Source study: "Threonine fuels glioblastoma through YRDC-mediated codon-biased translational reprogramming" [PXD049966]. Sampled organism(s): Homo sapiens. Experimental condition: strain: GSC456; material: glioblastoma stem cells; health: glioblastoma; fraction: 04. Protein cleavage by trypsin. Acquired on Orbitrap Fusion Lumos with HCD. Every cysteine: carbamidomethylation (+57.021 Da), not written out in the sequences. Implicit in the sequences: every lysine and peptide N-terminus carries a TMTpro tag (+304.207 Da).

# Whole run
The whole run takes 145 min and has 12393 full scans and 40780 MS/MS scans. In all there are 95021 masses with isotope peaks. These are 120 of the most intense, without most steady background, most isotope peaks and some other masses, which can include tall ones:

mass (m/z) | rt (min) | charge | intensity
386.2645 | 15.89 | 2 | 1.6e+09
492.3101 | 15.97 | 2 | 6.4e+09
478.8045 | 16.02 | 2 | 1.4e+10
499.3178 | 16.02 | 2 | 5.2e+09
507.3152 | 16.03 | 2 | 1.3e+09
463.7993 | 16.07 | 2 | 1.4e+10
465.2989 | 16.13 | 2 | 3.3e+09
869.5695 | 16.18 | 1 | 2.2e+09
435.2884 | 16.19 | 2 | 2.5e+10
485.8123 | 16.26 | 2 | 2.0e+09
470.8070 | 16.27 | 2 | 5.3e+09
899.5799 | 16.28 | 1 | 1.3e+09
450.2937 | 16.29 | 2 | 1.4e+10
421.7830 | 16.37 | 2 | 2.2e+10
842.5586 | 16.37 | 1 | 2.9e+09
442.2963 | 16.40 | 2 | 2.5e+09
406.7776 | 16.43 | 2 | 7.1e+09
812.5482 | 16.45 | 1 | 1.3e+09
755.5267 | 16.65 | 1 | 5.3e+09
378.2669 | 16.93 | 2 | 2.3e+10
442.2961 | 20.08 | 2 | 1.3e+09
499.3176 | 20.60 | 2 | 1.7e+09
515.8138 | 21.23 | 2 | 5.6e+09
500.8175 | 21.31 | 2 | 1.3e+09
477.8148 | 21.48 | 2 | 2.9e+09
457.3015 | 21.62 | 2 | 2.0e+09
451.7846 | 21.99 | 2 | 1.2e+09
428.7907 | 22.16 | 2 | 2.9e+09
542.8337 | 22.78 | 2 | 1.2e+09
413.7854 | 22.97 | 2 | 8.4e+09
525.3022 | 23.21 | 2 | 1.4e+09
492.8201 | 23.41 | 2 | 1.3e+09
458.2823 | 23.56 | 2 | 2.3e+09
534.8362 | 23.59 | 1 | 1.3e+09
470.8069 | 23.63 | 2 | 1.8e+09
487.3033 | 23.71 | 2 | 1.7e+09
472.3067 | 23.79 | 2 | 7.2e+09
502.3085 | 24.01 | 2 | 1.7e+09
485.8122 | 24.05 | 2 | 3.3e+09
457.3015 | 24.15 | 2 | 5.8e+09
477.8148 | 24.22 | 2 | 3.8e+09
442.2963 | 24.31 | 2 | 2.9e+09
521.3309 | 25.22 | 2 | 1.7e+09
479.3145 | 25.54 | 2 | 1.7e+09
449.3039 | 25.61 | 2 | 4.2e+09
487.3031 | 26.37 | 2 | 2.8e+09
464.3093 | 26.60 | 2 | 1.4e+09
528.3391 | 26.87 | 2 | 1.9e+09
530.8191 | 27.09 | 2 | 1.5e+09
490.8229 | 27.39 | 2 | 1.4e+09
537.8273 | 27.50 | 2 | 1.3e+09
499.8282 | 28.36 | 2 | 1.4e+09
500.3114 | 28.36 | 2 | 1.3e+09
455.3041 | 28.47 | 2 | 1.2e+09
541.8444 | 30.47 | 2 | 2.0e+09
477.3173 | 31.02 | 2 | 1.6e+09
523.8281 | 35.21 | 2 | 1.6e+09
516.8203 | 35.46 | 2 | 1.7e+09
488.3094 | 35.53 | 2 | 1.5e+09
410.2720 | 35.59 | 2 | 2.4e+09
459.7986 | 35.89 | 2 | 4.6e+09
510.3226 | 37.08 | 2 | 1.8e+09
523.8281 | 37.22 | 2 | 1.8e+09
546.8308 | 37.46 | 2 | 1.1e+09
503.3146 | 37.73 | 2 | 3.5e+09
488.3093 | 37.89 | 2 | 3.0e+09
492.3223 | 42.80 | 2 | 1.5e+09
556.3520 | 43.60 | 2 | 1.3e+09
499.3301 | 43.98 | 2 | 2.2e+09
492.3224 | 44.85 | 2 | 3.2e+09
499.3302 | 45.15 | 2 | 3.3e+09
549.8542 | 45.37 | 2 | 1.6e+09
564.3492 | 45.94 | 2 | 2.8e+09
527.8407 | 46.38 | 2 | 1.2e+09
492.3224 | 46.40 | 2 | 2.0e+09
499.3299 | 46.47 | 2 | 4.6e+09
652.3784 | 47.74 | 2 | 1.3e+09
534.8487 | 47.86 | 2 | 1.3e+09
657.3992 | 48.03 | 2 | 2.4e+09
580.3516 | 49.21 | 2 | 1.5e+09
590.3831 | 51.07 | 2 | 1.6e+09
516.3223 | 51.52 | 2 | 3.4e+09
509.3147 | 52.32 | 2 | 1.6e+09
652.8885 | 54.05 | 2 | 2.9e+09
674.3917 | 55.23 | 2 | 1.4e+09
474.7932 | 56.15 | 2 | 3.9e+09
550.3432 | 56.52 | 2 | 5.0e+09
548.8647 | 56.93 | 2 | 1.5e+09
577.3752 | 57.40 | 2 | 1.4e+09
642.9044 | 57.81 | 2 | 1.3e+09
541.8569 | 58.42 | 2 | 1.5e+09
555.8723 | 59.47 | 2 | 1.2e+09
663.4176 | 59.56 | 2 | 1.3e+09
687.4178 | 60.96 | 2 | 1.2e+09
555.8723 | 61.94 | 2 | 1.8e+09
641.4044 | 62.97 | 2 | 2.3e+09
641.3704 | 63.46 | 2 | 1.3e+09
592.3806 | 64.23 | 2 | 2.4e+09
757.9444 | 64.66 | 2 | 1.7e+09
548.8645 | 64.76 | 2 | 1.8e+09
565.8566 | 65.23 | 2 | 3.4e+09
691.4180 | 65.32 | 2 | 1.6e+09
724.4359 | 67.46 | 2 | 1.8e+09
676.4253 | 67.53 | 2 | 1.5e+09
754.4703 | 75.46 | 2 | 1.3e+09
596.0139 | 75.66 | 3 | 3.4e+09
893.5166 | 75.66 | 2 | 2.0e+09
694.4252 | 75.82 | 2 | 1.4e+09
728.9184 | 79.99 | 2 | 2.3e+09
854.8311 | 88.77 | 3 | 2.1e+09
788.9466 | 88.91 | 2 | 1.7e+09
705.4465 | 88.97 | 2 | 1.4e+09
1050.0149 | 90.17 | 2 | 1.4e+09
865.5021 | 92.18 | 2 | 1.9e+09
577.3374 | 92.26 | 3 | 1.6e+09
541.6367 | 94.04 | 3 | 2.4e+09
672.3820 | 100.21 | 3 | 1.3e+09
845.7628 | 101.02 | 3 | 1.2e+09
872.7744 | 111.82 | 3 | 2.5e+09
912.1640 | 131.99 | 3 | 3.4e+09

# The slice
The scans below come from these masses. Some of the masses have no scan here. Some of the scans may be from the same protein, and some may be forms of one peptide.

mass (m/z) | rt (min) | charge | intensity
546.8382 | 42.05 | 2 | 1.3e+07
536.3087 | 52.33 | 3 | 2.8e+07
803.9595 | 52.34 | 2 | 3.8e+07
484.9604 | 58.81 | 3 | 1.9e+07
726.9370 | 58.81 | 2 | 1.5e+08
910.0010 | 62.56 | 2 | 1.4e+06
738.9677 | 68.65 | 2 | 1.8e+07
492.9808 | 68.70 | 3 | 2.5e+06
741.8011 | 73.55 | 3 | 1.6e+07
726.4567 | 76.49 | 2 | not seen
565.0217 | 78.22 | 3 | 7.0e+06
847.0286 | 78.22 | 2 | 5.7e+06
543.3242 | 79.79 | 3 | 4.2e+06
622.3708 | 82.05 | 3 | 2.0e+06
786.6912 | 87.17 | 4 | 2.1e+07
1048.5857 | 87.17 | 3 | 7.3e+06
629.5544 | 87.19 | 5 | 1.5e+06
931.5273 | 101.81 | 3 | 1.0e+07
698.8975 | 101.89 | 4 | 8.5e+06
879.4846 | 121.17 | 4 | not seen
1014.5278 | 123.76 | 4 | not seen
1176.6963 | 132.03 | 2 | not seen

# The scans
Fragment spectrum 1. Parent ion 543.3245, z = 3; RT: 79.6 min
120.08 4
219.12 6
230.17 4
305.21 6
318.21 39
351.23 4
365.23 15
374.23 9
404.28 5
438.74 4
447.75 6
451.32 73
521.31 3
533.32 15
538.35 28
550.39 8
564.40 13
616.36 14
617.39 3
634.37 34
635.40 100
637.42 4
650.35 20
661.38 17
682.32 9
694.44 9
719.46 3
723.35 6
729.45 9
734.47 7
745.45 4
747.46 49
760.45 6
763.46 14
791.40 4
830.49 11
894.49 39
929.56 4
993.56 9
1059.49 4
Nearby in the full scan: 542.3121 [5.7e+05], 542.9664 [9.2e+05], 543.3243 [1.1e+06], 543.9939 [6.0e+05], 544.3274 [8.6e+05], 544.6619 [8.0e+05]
Best hit: VETLM(+15.99)VPSK
Estimated confidence: secure, 99%
Protein: Kinectin (KTN1, Q86UP2)
Assigned peaks:
451.32 → y1
538.35 → y2
635.40 → y3
318.21 → y3^2
734.47 → y4
404.28 → b1
533.32 → b2
634.37 → b3
747.46 → b4
894.49 → b5
993.56 → b6
617.39 → y3-H2O
616.36 → b3-H2O
729.45 → b4-H2O
830.49 → b5-CH4SO
929.56 → b6-CH4SO
719.46 → a4
305.21 → cleaved tag

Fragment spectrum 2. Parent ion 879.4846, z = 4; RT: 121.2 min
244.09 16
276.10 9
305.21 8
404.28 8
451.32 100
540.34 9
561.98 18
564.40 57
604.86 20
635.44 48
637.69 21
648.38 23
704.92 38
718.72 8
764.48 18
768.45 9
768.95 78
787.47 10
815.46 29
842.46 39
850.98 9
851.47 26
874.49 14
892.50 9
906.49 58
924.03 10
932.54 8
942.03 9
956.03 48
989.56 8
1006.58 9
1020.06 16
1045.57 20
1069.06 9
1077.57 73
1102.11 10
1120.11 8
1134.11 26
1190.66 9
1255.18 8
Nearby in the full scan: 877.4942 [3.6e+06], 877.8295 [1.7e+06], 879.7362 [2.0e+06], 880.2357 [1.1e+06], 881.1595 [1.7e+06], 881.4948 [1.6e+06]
Best hit: VNKEESLQM(+15.99)QVQDILEQNEALK
Estimated confidence: secure, 99%
Protein: Kinectin (KTN1, Q86UP2)
Assigned peaks:
451.32 → y1
564.40 → y2
635.44 → y3
764.48 → y4
1006.58 → y6
404.28 → b1
540.34 → b4^2
604.86 → b5^2
648.38 → b6^2
704.92 → b7^2
768.95 → b8^2
842.46 → b9^2
906.49 → b10^2
956.03 → b11^2
1020.06 → b12^2
1077.57 → b13^2
1134.11 → b14^2
1190.66 → b15^2
1255.18 → b16^2
989.56 → y6-NH3
1069.06 → b13-NH3^2
244.09 → internal QD
276.10 → internal QM(+15.99)
305.21 → cleaved tag

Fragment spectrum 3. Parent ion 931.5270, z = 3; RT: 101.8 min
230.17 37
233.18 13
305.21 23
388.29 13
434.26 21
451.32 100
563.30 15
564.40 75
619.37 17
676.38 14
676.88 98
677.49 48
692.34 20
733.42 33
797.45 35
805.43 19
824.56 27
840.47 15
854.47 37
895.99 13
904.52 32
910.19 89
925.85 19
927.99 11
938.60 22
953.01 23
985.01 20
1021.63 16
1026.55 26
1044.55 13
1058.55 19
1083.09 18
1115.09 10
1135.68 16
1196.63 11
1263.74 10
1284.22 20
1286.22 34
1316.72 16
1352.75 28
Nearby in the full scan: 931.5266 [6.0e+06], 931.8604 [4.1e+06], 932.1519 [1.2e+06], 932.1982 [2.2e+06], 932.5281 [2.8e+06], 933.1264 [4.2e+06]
Best hit: EEELKDIQNM(+15.99)NFLLK
Estimated confidence: secure, 99%
Protein: Kinectin (KTN1, Q86UP2)
Assigned peaks:
451.32 → y1
564.40 → y2
677.49 → y3
824.56 → y4
938.60 → y5
434.26 → b1
563.30 → b2
692.34 → b3
805.43 → b4
619.37 → b5^2
1352.75 → b6
676.88 → b6^2
733.42 → b7^2
797.45 → b8^2
854.47 → b9^2
927.99 → b10^2
985.01 → b11^2
1058.55 → b12^2
1115.09 → b13^2
1021.63 → y6-CH4SO
1135.68 → y7-CH4SO
1263.74 → y8-CH4SO
910.19 → parent-CH4SO^3
925.85 → parent-NH3^3
305.21 → cleaved tag

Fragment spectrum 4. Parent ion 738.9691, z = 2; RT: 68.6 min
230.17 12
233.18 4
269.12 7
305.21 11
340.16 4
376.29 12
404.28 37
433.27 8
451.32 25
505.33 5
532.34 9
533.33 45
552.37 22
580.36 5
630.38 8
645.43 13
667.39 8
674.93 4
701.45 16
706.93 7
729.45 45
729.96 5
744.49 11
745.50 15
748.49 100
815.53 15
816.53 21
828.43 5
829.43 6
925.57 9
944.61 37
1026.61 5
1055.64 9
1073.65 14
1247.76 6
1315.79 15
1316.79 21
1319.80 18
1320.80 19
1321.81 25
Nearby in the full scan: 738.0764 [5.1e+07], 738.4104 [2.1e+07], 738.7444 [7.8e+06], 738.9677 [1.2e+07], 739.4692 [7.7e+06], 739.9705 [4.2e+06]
Best hit: VEPVPVTK
Estimated confidence: secure, 99%
Protein: Kinectin (KTN1, Q86UP2)
Assigned peaks:
451.32 → y1
552.37 → y2
748.49 → y4
944.61 → y6
1073.65 → y7
404.28 → b1
533.33 → b2
630.38 → b3
729.45 → b4
925.57 → b6
1026.61 → b7
1055.64 → y7-H2O
376.29 → a1
505.33 → a2
701.45 → a4
729.96 → parent-H2O^2
305.21 → cleaved tag
Probably co-isolated: QVLVAPGNAGTACSEK [z=3] - b2 532.34, y2 580.36, b3 645.43, y3 667.39, b4 744.49, b5 815.53

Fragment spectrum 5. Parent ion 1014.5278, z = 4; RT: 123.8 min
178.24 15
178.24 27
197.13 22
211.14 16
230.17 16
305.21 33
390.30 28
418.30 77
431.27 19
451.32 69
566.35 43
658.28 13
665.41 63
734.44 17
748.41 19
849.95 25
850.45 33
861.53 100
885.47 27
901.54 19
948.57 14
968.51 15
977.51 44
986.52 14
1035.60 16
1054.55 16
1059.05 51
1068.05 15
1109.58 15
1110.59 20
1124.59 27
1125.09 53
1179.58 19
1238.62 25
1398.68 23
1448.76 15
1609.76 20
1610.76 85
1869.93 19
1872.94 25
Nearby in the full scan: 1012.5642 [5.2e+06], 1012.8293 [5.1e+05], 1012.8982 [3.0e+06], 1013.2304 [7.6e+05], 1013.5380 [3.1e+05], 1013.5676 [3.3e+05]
Best hit: TENVFVDEPLIHATTYIPLM(+15.99)DNADSSPVVDK
Estimated confidence: secure, 99%
Protein: Kinectin (KTN1, Q86UP2)
Assigned peaks:
451.32 → y1
566.35 → y2
665.41 → y3
861.53 → y5
431.27 → y5^2
948.57 → y6
1035.60 → y7
748.41 → b4
1109.58 → b7
1238.62 → b8
1448.76 → b10
849.95 → b12^2
885.47 → b13^2
986.52 → b15^2
1068.05 → b16^2
1124.59 → b17^2
1059.05 → b16-H2O^2
197.13 → internal PV
211.14 → internal PL
658.28 → internal PLM(+15.99)DNA
305.21 → cleaved tag
850.45 → b12^2 isotope
1125.09 → b17^2 isotope

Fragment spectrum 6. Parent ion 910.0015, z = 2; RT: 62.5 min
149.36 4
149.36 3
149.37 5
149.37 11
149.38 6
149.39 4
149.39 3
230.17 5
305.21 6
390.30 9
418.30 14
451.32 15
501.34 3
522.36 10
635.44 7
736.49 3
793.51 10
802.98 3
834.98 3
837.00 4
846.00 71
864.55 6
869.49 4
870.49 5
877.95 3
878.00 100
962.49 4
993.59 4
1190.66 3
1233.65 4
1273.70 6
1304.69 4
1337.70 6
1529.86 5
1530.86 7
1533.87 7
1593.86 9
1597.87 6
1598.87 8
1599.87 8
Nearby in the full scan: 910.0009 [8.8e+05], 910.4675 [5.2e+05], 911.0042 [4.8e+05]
Best hit: IM(+15.99)NM(+15.99)EAGTLAK
Estimated confidence: secure, 99%
Protein: Medium-chain acyl-CoA ligase ACSF2, mitochondrial (ACSF2, Q96CM8)
Assigned peaks:
451.32 → y1
522.36 → y2
635.44 → y3
736.49 → y4
793.51 → y5
864.55 → y6
993.59 → y7
418.30 → b1
1190.66 → y9-CH4SO
1337.70 → y10-CH4SO
501.34 → b2-CH4SO
962.49 → b6-CH4SO
1233.65 → b9-CH4SO
1304.69 → b10-CH4SO
390.30 → a1
878.00 → parent-CH4SO^2
305.21 → cleaved tag

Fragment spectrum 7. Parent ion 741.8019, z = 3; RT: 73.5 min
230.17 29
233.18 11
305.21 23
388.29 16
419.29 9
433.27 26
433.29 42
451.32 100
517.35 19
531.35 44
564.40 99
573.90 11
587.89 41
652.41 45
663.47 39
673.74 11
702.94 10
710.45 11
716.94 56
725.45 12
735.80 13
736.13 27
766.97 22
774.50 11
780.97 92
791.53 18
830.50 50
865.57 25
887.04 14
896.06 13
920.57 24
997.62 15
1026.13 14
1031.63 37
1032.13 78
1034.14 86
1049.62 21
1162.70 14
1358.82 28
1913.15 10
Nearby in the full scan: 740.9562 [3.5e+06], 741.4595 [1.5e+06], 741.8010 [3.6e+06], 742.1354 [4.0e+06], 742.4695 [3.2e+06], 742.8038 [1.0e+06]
Best hit: QKPVLEEQVIK
Estimated confidence: secure, 99%
Protein: Kinectin (KTN1, Q86UP2)
Assigned peaks:
451.32 → y1
564.40 → y2
663.47 → y3
791.53 → y4
920.57 → y5
1049.62 → y6
1162.70 → y7
1358.82 → y9
896.06 → y10^2
433.27 → b1
865.57 → b2
433.29 → b2^2
531.35 → b4^2
587.89 → b5^2
652.41 → b6^2
716.94 → b7^2
780.97 → b8^2
830.50 → b9^2
887.04 → b10^2
774.50 → y4-NH3
735.80 → parent-H2O^3
736.13 → parent-NH3^3
305.21 → cleaved tag

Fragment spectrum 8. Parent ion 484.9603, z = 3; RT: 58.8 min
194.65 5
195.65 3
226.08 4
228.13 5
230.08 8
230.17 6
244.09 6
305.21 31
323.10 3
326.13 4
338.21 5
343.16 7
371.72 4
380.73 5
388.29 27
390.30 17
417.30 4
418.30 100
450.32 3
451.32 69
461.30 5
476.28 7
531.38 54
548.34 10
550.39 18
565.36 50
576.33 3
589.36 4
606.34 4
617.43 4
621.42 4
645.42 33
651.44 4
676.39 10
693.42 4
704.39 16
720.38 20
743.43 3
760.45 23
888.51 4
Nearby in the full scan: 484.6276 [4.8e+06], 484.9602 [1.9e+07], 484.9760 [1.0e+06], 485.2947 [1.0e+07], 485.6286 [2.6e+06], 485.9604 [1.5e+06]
Best hit: ILNDQNK
Estimated confidence: secure, 99%
Protein: Kinectin (KTN1, Q86UP2)
Assigned peaks:
451.32 → y1
565.36 → y2
693.42 → y3
418.30 → b1
531.38 → b2
645.42 → b3
760.45 → b4
888.51 → b5
548.34 → y2-NH3
676.39 → y3-NH3
743.43 → b4-NH3
390.30 → a1
617.43 → a3
228.13 → internal LN
230.08 → internal ND
244.09 → internal DQ
343.16 → internal LND
305.21 → cleaved tag

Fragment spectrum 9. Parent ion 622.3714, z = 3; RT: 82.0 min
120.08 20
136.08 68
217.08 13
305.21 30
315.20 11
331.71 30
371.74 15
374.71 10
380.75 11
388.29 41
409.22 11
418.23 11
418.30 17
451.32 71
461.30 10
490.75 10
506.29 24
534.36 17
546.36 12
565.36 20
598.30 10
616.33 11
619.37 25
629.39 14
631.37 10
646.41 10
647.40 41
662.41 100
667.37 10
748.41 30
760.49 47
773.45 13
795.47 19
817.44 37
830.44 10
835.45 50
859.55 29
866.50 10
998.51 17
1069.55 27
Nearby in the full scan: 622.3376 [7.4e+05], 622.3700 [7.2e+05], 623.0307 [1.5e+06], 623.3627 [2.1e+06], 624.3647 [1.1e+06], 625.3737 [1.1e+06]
Best hit: LQTLVSEQPNK
Estimated confidence: secure, 99%
Protein: Kinectin (KTN1, Q86UP2)
Assigned peaks:
451.32 → y1
565.36 → y2
662.41 → y3
331.71 → y3^2
418.30 → b1
546.36 → b2
647.40 → b3
760.49 → b4
859.55 → b5
773.45 → y4-NH3
629.39 → b3-H2O
217.08 → internal SE
305.21 → cleaved tag

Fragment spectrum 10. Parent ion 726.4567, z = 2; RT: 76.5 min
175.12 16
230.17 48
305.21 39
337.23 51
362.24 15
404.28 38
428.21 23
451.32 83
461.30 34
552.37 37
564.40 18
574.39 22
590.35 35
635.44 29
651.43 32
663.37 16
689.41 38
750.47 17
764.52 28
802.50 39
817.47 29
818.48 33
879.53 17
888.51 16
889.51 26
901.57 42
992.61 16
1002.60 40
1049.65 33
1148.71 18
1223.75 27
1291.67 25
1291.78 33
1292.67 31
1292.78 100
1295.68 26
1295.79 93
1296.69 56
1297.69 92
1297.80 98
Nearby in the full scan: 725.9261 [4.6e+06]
Best hit: GVIQDALK
Estimated confidence: secure, 99%
Protein: Kinectin (KTN1, Q86UP2)
Assigned peaks:
451.32 → y1
564.40 → y2
635.44 → y3
750.47 → y4
362.24 → b1
461.30 → b2
574.39 → b3
817.47 → b5
888.51 → b6
305.21 → cleaved tag

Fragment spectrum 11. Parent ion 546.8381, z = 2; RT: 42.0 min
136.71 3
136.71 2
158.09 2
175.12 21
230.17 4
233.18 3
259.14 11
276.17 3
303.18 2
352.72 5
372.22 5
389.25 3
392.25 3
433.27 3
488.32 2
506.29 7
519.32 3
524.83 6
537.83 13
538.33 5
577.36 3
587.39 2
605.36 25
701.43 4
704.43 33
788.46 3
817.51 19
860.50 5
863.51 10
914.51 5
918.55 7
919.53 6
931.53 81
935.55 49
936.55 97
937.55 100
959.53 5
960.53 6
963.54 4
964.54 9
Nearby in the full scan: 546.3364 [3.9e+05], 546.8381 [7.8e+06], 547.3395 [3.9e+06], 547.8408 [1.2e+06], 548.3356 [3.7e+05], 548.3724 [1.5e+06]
Best hit: SNVVITR
Estimated confidence: secure, 99%
Protein: Kinectin (KTN1, Q86UP2)
Assigned peaks:
175.12 → y1
276.17 → y2
389.25 → y3
488.32 → y4
587.39 → y5
701.43 → y6
392.25 → b1
506.29 → b2
605.36 → b3
704.43 → b4
817.51 → b5
918.55 → b6
158.09 → y1-NH3
259.14 → y2-NH3
372.22 → y3-NH3
577.36 → a3
537.83 → parent-H2O^2
538.33 → parent-NH3^2

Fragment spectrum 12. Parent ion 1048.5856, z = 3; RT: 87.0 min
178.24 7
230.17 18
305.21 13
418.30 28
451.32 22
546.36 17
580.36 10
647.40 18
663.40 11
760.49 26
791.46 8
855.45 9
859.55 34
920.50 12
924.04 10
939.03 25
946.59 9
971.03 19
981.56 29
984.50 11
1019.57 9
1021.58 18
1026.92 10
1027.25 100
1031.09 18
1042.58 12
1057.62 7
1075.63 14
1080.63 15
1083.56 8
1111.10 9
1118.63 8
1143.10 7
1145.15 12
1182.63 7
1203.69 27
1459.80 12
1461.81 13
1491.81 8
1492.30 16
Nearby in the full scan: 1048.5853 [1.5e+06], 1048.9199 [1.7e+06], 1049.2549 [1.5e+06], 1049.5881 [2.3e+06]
Compared with scan 9, the neutral mass is about 1278.64 Da heavier. The peaks in common include that scan's b1, b2, b3, b4, b5 and y1. Shifted by that mass, divided by the ion's charge: that scan's y3^2 to 971.03 (y11^2 here).
Best hit: LQTLVSEQPNKDVVEQM(+15.99)EK
Estimated confidence: secure, 99%
Protein: Kinectin (KTN1, Q86UP2)
Assigned peaks:
451.32 → y1
580.36 → y2
855.45 → y4
984.50 → y5
1083.56 → y6
1182.63 → y7
971.03 → y11^2
1143.10 → y14^2
418.30 → b1
546.36 → b2
647.40 → b3
760.49 → b4
859.55 → b5
946.59 → b6
1075.63 → b7
1203.69 → b8
924.04 → b11^2
981.56 → b12^2
1031.09 → b13^2
1080.63 → b14^2
1145.15 → b15^2
663.40 → y3-CH4SO
791.46 → y4-CH4SO
920.50 → y5-CH4SO
1019.57 → y6-CH4SO
1118.63 → y7-CH4SO
939.03 → y11-CH4SO^2
1111.10 → y14-CH4SO^2
1057.62 → b7-H2O
1027.25 → parent-CH4SO^3
1042.58 → parent-H2O^3
305.21 → cleaved tag

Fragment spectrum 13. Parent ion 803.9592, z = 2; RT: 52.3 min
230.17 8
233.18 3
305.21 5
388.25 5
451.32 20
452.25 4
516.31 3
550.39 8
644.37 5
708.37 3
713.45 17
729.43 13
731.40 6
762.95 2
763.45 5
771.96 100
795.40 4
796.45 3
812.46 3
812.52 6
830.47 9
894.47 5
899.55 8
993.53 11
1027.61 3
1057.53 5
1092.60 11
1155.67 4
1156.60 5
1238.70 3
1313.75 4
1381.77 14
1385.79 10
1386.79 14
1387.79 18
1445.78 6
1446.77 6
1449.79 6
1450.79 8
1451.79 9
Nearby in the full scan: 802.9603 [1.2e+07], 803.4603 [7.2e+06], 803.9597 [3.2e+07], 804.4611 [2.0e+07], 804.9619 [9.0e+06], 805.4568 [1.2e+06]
Best hit: M(+15.99)QQSVYVK
Estimated confidence: secure, 99%
Protein: Kinectin (KTN1, Q86UP2)
Assigned peaks:
451.32 → y1
550.39 → y2
713.45 → y3
812.52 → y4
899.55 → y5
1027.61 → y6
1155.67 → y7
452.25 → b1
708.37 → b3
795.40 → b4
894.47 → b5
1057.53 → b6
1156.60 → b7
516.31 → b2-CH4SO
644.37 → b3-CH4SO
731.40 → b4-CH4SO
830.47 → b5-CH4SO
993.53 → b6-CH4SO
1092.60 → b7-CH4SO
771.96 → parent-CH4SO^2
305.21 → cleaved tag

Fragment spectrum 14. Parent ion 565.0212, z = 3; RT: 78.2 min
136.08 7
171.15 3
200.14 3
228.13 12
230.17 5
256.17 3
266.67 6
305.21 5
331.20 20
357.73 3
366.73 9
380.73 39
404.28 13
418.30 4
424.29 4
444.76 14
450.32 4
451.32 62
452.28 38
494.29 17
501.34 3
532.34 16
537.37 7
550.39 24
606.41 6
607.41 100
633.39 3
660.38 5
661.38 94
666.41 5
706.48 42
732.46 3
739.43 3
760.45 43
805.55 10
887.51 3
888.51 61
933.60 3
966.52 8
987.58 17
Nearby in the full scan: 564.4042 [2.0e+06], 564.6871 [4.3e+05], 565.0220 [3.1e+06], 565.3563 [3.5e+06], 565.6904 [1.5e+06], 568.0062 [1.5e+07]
Best hit: VQEVQVVGVK
Estimated confidence: secure, 99%
Protein: Medium-chain acyl-CoA ligase ACSF2, mitochondrial (ACSF2, Q96CM8)
Assigned peaks:
451.32 → y1
550.39 → y2
607.41 → y3
706.48 → y4
805.55 → y5
933.60 → y6
404.28 → b1
532.34 → b2
661.38 → b3
760.45 → b4
888.51 → b5
987.58 → b6
633.39 → a3
732.46 → a4
200.14 → internal VQ-CO
228.13 → internal VQ
256.17 → internal VVG
305.21 → cleaved tag

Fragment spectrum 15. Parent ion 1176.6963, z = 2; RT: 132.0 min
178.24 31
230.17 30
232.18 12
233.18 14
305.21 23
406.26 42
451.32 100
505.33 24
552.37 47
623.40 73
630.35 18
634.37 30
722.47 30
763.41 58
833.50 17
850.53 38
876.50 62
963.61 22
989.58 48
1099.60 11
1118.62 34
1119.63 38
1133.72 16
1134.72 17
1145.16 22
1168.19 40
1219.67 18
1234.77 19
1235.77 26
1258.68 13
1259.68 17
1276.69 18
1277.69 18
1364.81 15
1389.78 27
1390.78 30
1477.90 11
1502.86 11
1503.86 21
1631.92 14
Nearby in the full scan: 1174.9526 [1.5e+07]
Best hit: TVEELLETGLIQVATK
Estimated confidence: secure, 99%
Protein: Kinectin (KTN1, Q86UP2)
Assigned peaks:
451.32 → y1
552.37 → y2
623.40 → y3
722.47 → y4
850.53 → y5
963.61 → y6
1133.72 → y8
1234.77 → y9
406.26 → b1
505.33 → b2
634.37 → b3
763.41 → b4
876.50 → b5
989.58 → b6
1118.62 → b7
1219.67 → b8
1276.69 → b9
1389.78 → b10
1502.86 → b11
833.50 → y5-NH3
1258.68 → b9-H2O
1168.19 → parent-NH3^2
305.21 → cleaved tag
1119.63 → b7 isotope
1134.72 → y8 isotope
1235.77 → y9 isotope
1259.68 → b9-H2O isotope
1277.69 → b9 isotope
1390.78 → b10 isotope

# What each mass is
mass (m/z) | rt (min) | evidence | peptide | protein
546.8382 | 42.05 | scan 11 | SNVVITR | KTN1
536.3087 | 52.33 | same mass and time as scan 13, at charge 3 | M(+15.99)QQSVYVK | KTN1
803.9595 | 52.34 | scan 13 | M(+15.99)QQSVYVK | KTN1
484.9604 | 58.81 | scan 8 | ILNDQNK | KTN1
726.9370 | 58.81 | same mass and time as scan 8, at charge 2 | ILNDQNK | KTN1
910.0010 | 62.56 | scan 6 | IM(+15.99)NM(+15.99)EAGTLAK | ACSF2
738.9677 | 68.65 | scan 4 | VEPVPVTK | KTN1
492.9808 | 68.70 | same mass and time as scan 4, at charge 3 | VEPVPVTK | KTN1
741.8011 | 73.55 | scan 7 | QKPVLEEQVIK | KTN1
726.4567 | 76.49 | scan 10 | GVIQDALK | KTN1
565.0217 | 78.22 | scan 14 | VQEVQVVGVK | ACSF2
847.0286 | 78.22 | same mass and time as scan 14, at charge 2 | VQEVQVVGVK | ACSF2
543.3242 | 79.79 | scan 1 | VETLM(+15.99)VPSK | KTN1
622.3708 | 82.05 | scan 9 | LQTLVSEQPNK | KTN1
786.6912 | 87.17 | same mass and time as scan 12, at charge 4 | LQTLVSEQPNKDVVEQM(+15.99)EK | KTN1
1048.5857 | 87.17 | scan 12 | LQTLVSEQPNKDVVEQM(+15.99)EK | KTN1
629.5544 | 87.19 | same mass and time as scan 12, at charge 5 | LQTLVSEQPNKDVVEQM(+15.99)EK | KTN1
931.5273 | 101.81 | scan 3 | EEELKDIQNM(+15.99)NFLLK | KTN1
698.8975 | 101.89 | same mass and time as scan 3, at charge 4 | EEELKDIQNM(+15.99)NFLLK | KTN1
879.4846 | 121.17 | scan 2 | VNKEESLQM(+15.99)QVQDILEQNEALK | KTN1
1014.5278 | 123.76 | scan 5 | TENVFVDEPLIHATTYIPLM(+15.99)DNADSSPVVDK | KTN1
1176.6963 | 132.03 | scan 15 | TVEELLETGLIQVATK | KTN1

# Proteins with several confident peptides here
- Scans 1, 2, 3, 4, 5, 7, 8, 9, 10, 11, 12, 13 and 15: 13 peptides of Kinectin (KTN1, Q86UP2). These scans cover residues 121-131, 143-150, 181-189, 218-248, 313-320, 369-375, 561-582, 634-648, 671-678, 702-708, 717-735 and 746-761 of its 1357 residues.
- Scans 6 and 14: 2 peptides of Medium-chain acyl-CoA ligase ACSF2, mitochondrial (ACSF2, Q96CM8). These scans cover residues 444-454 and 535-544 of its 615 residues.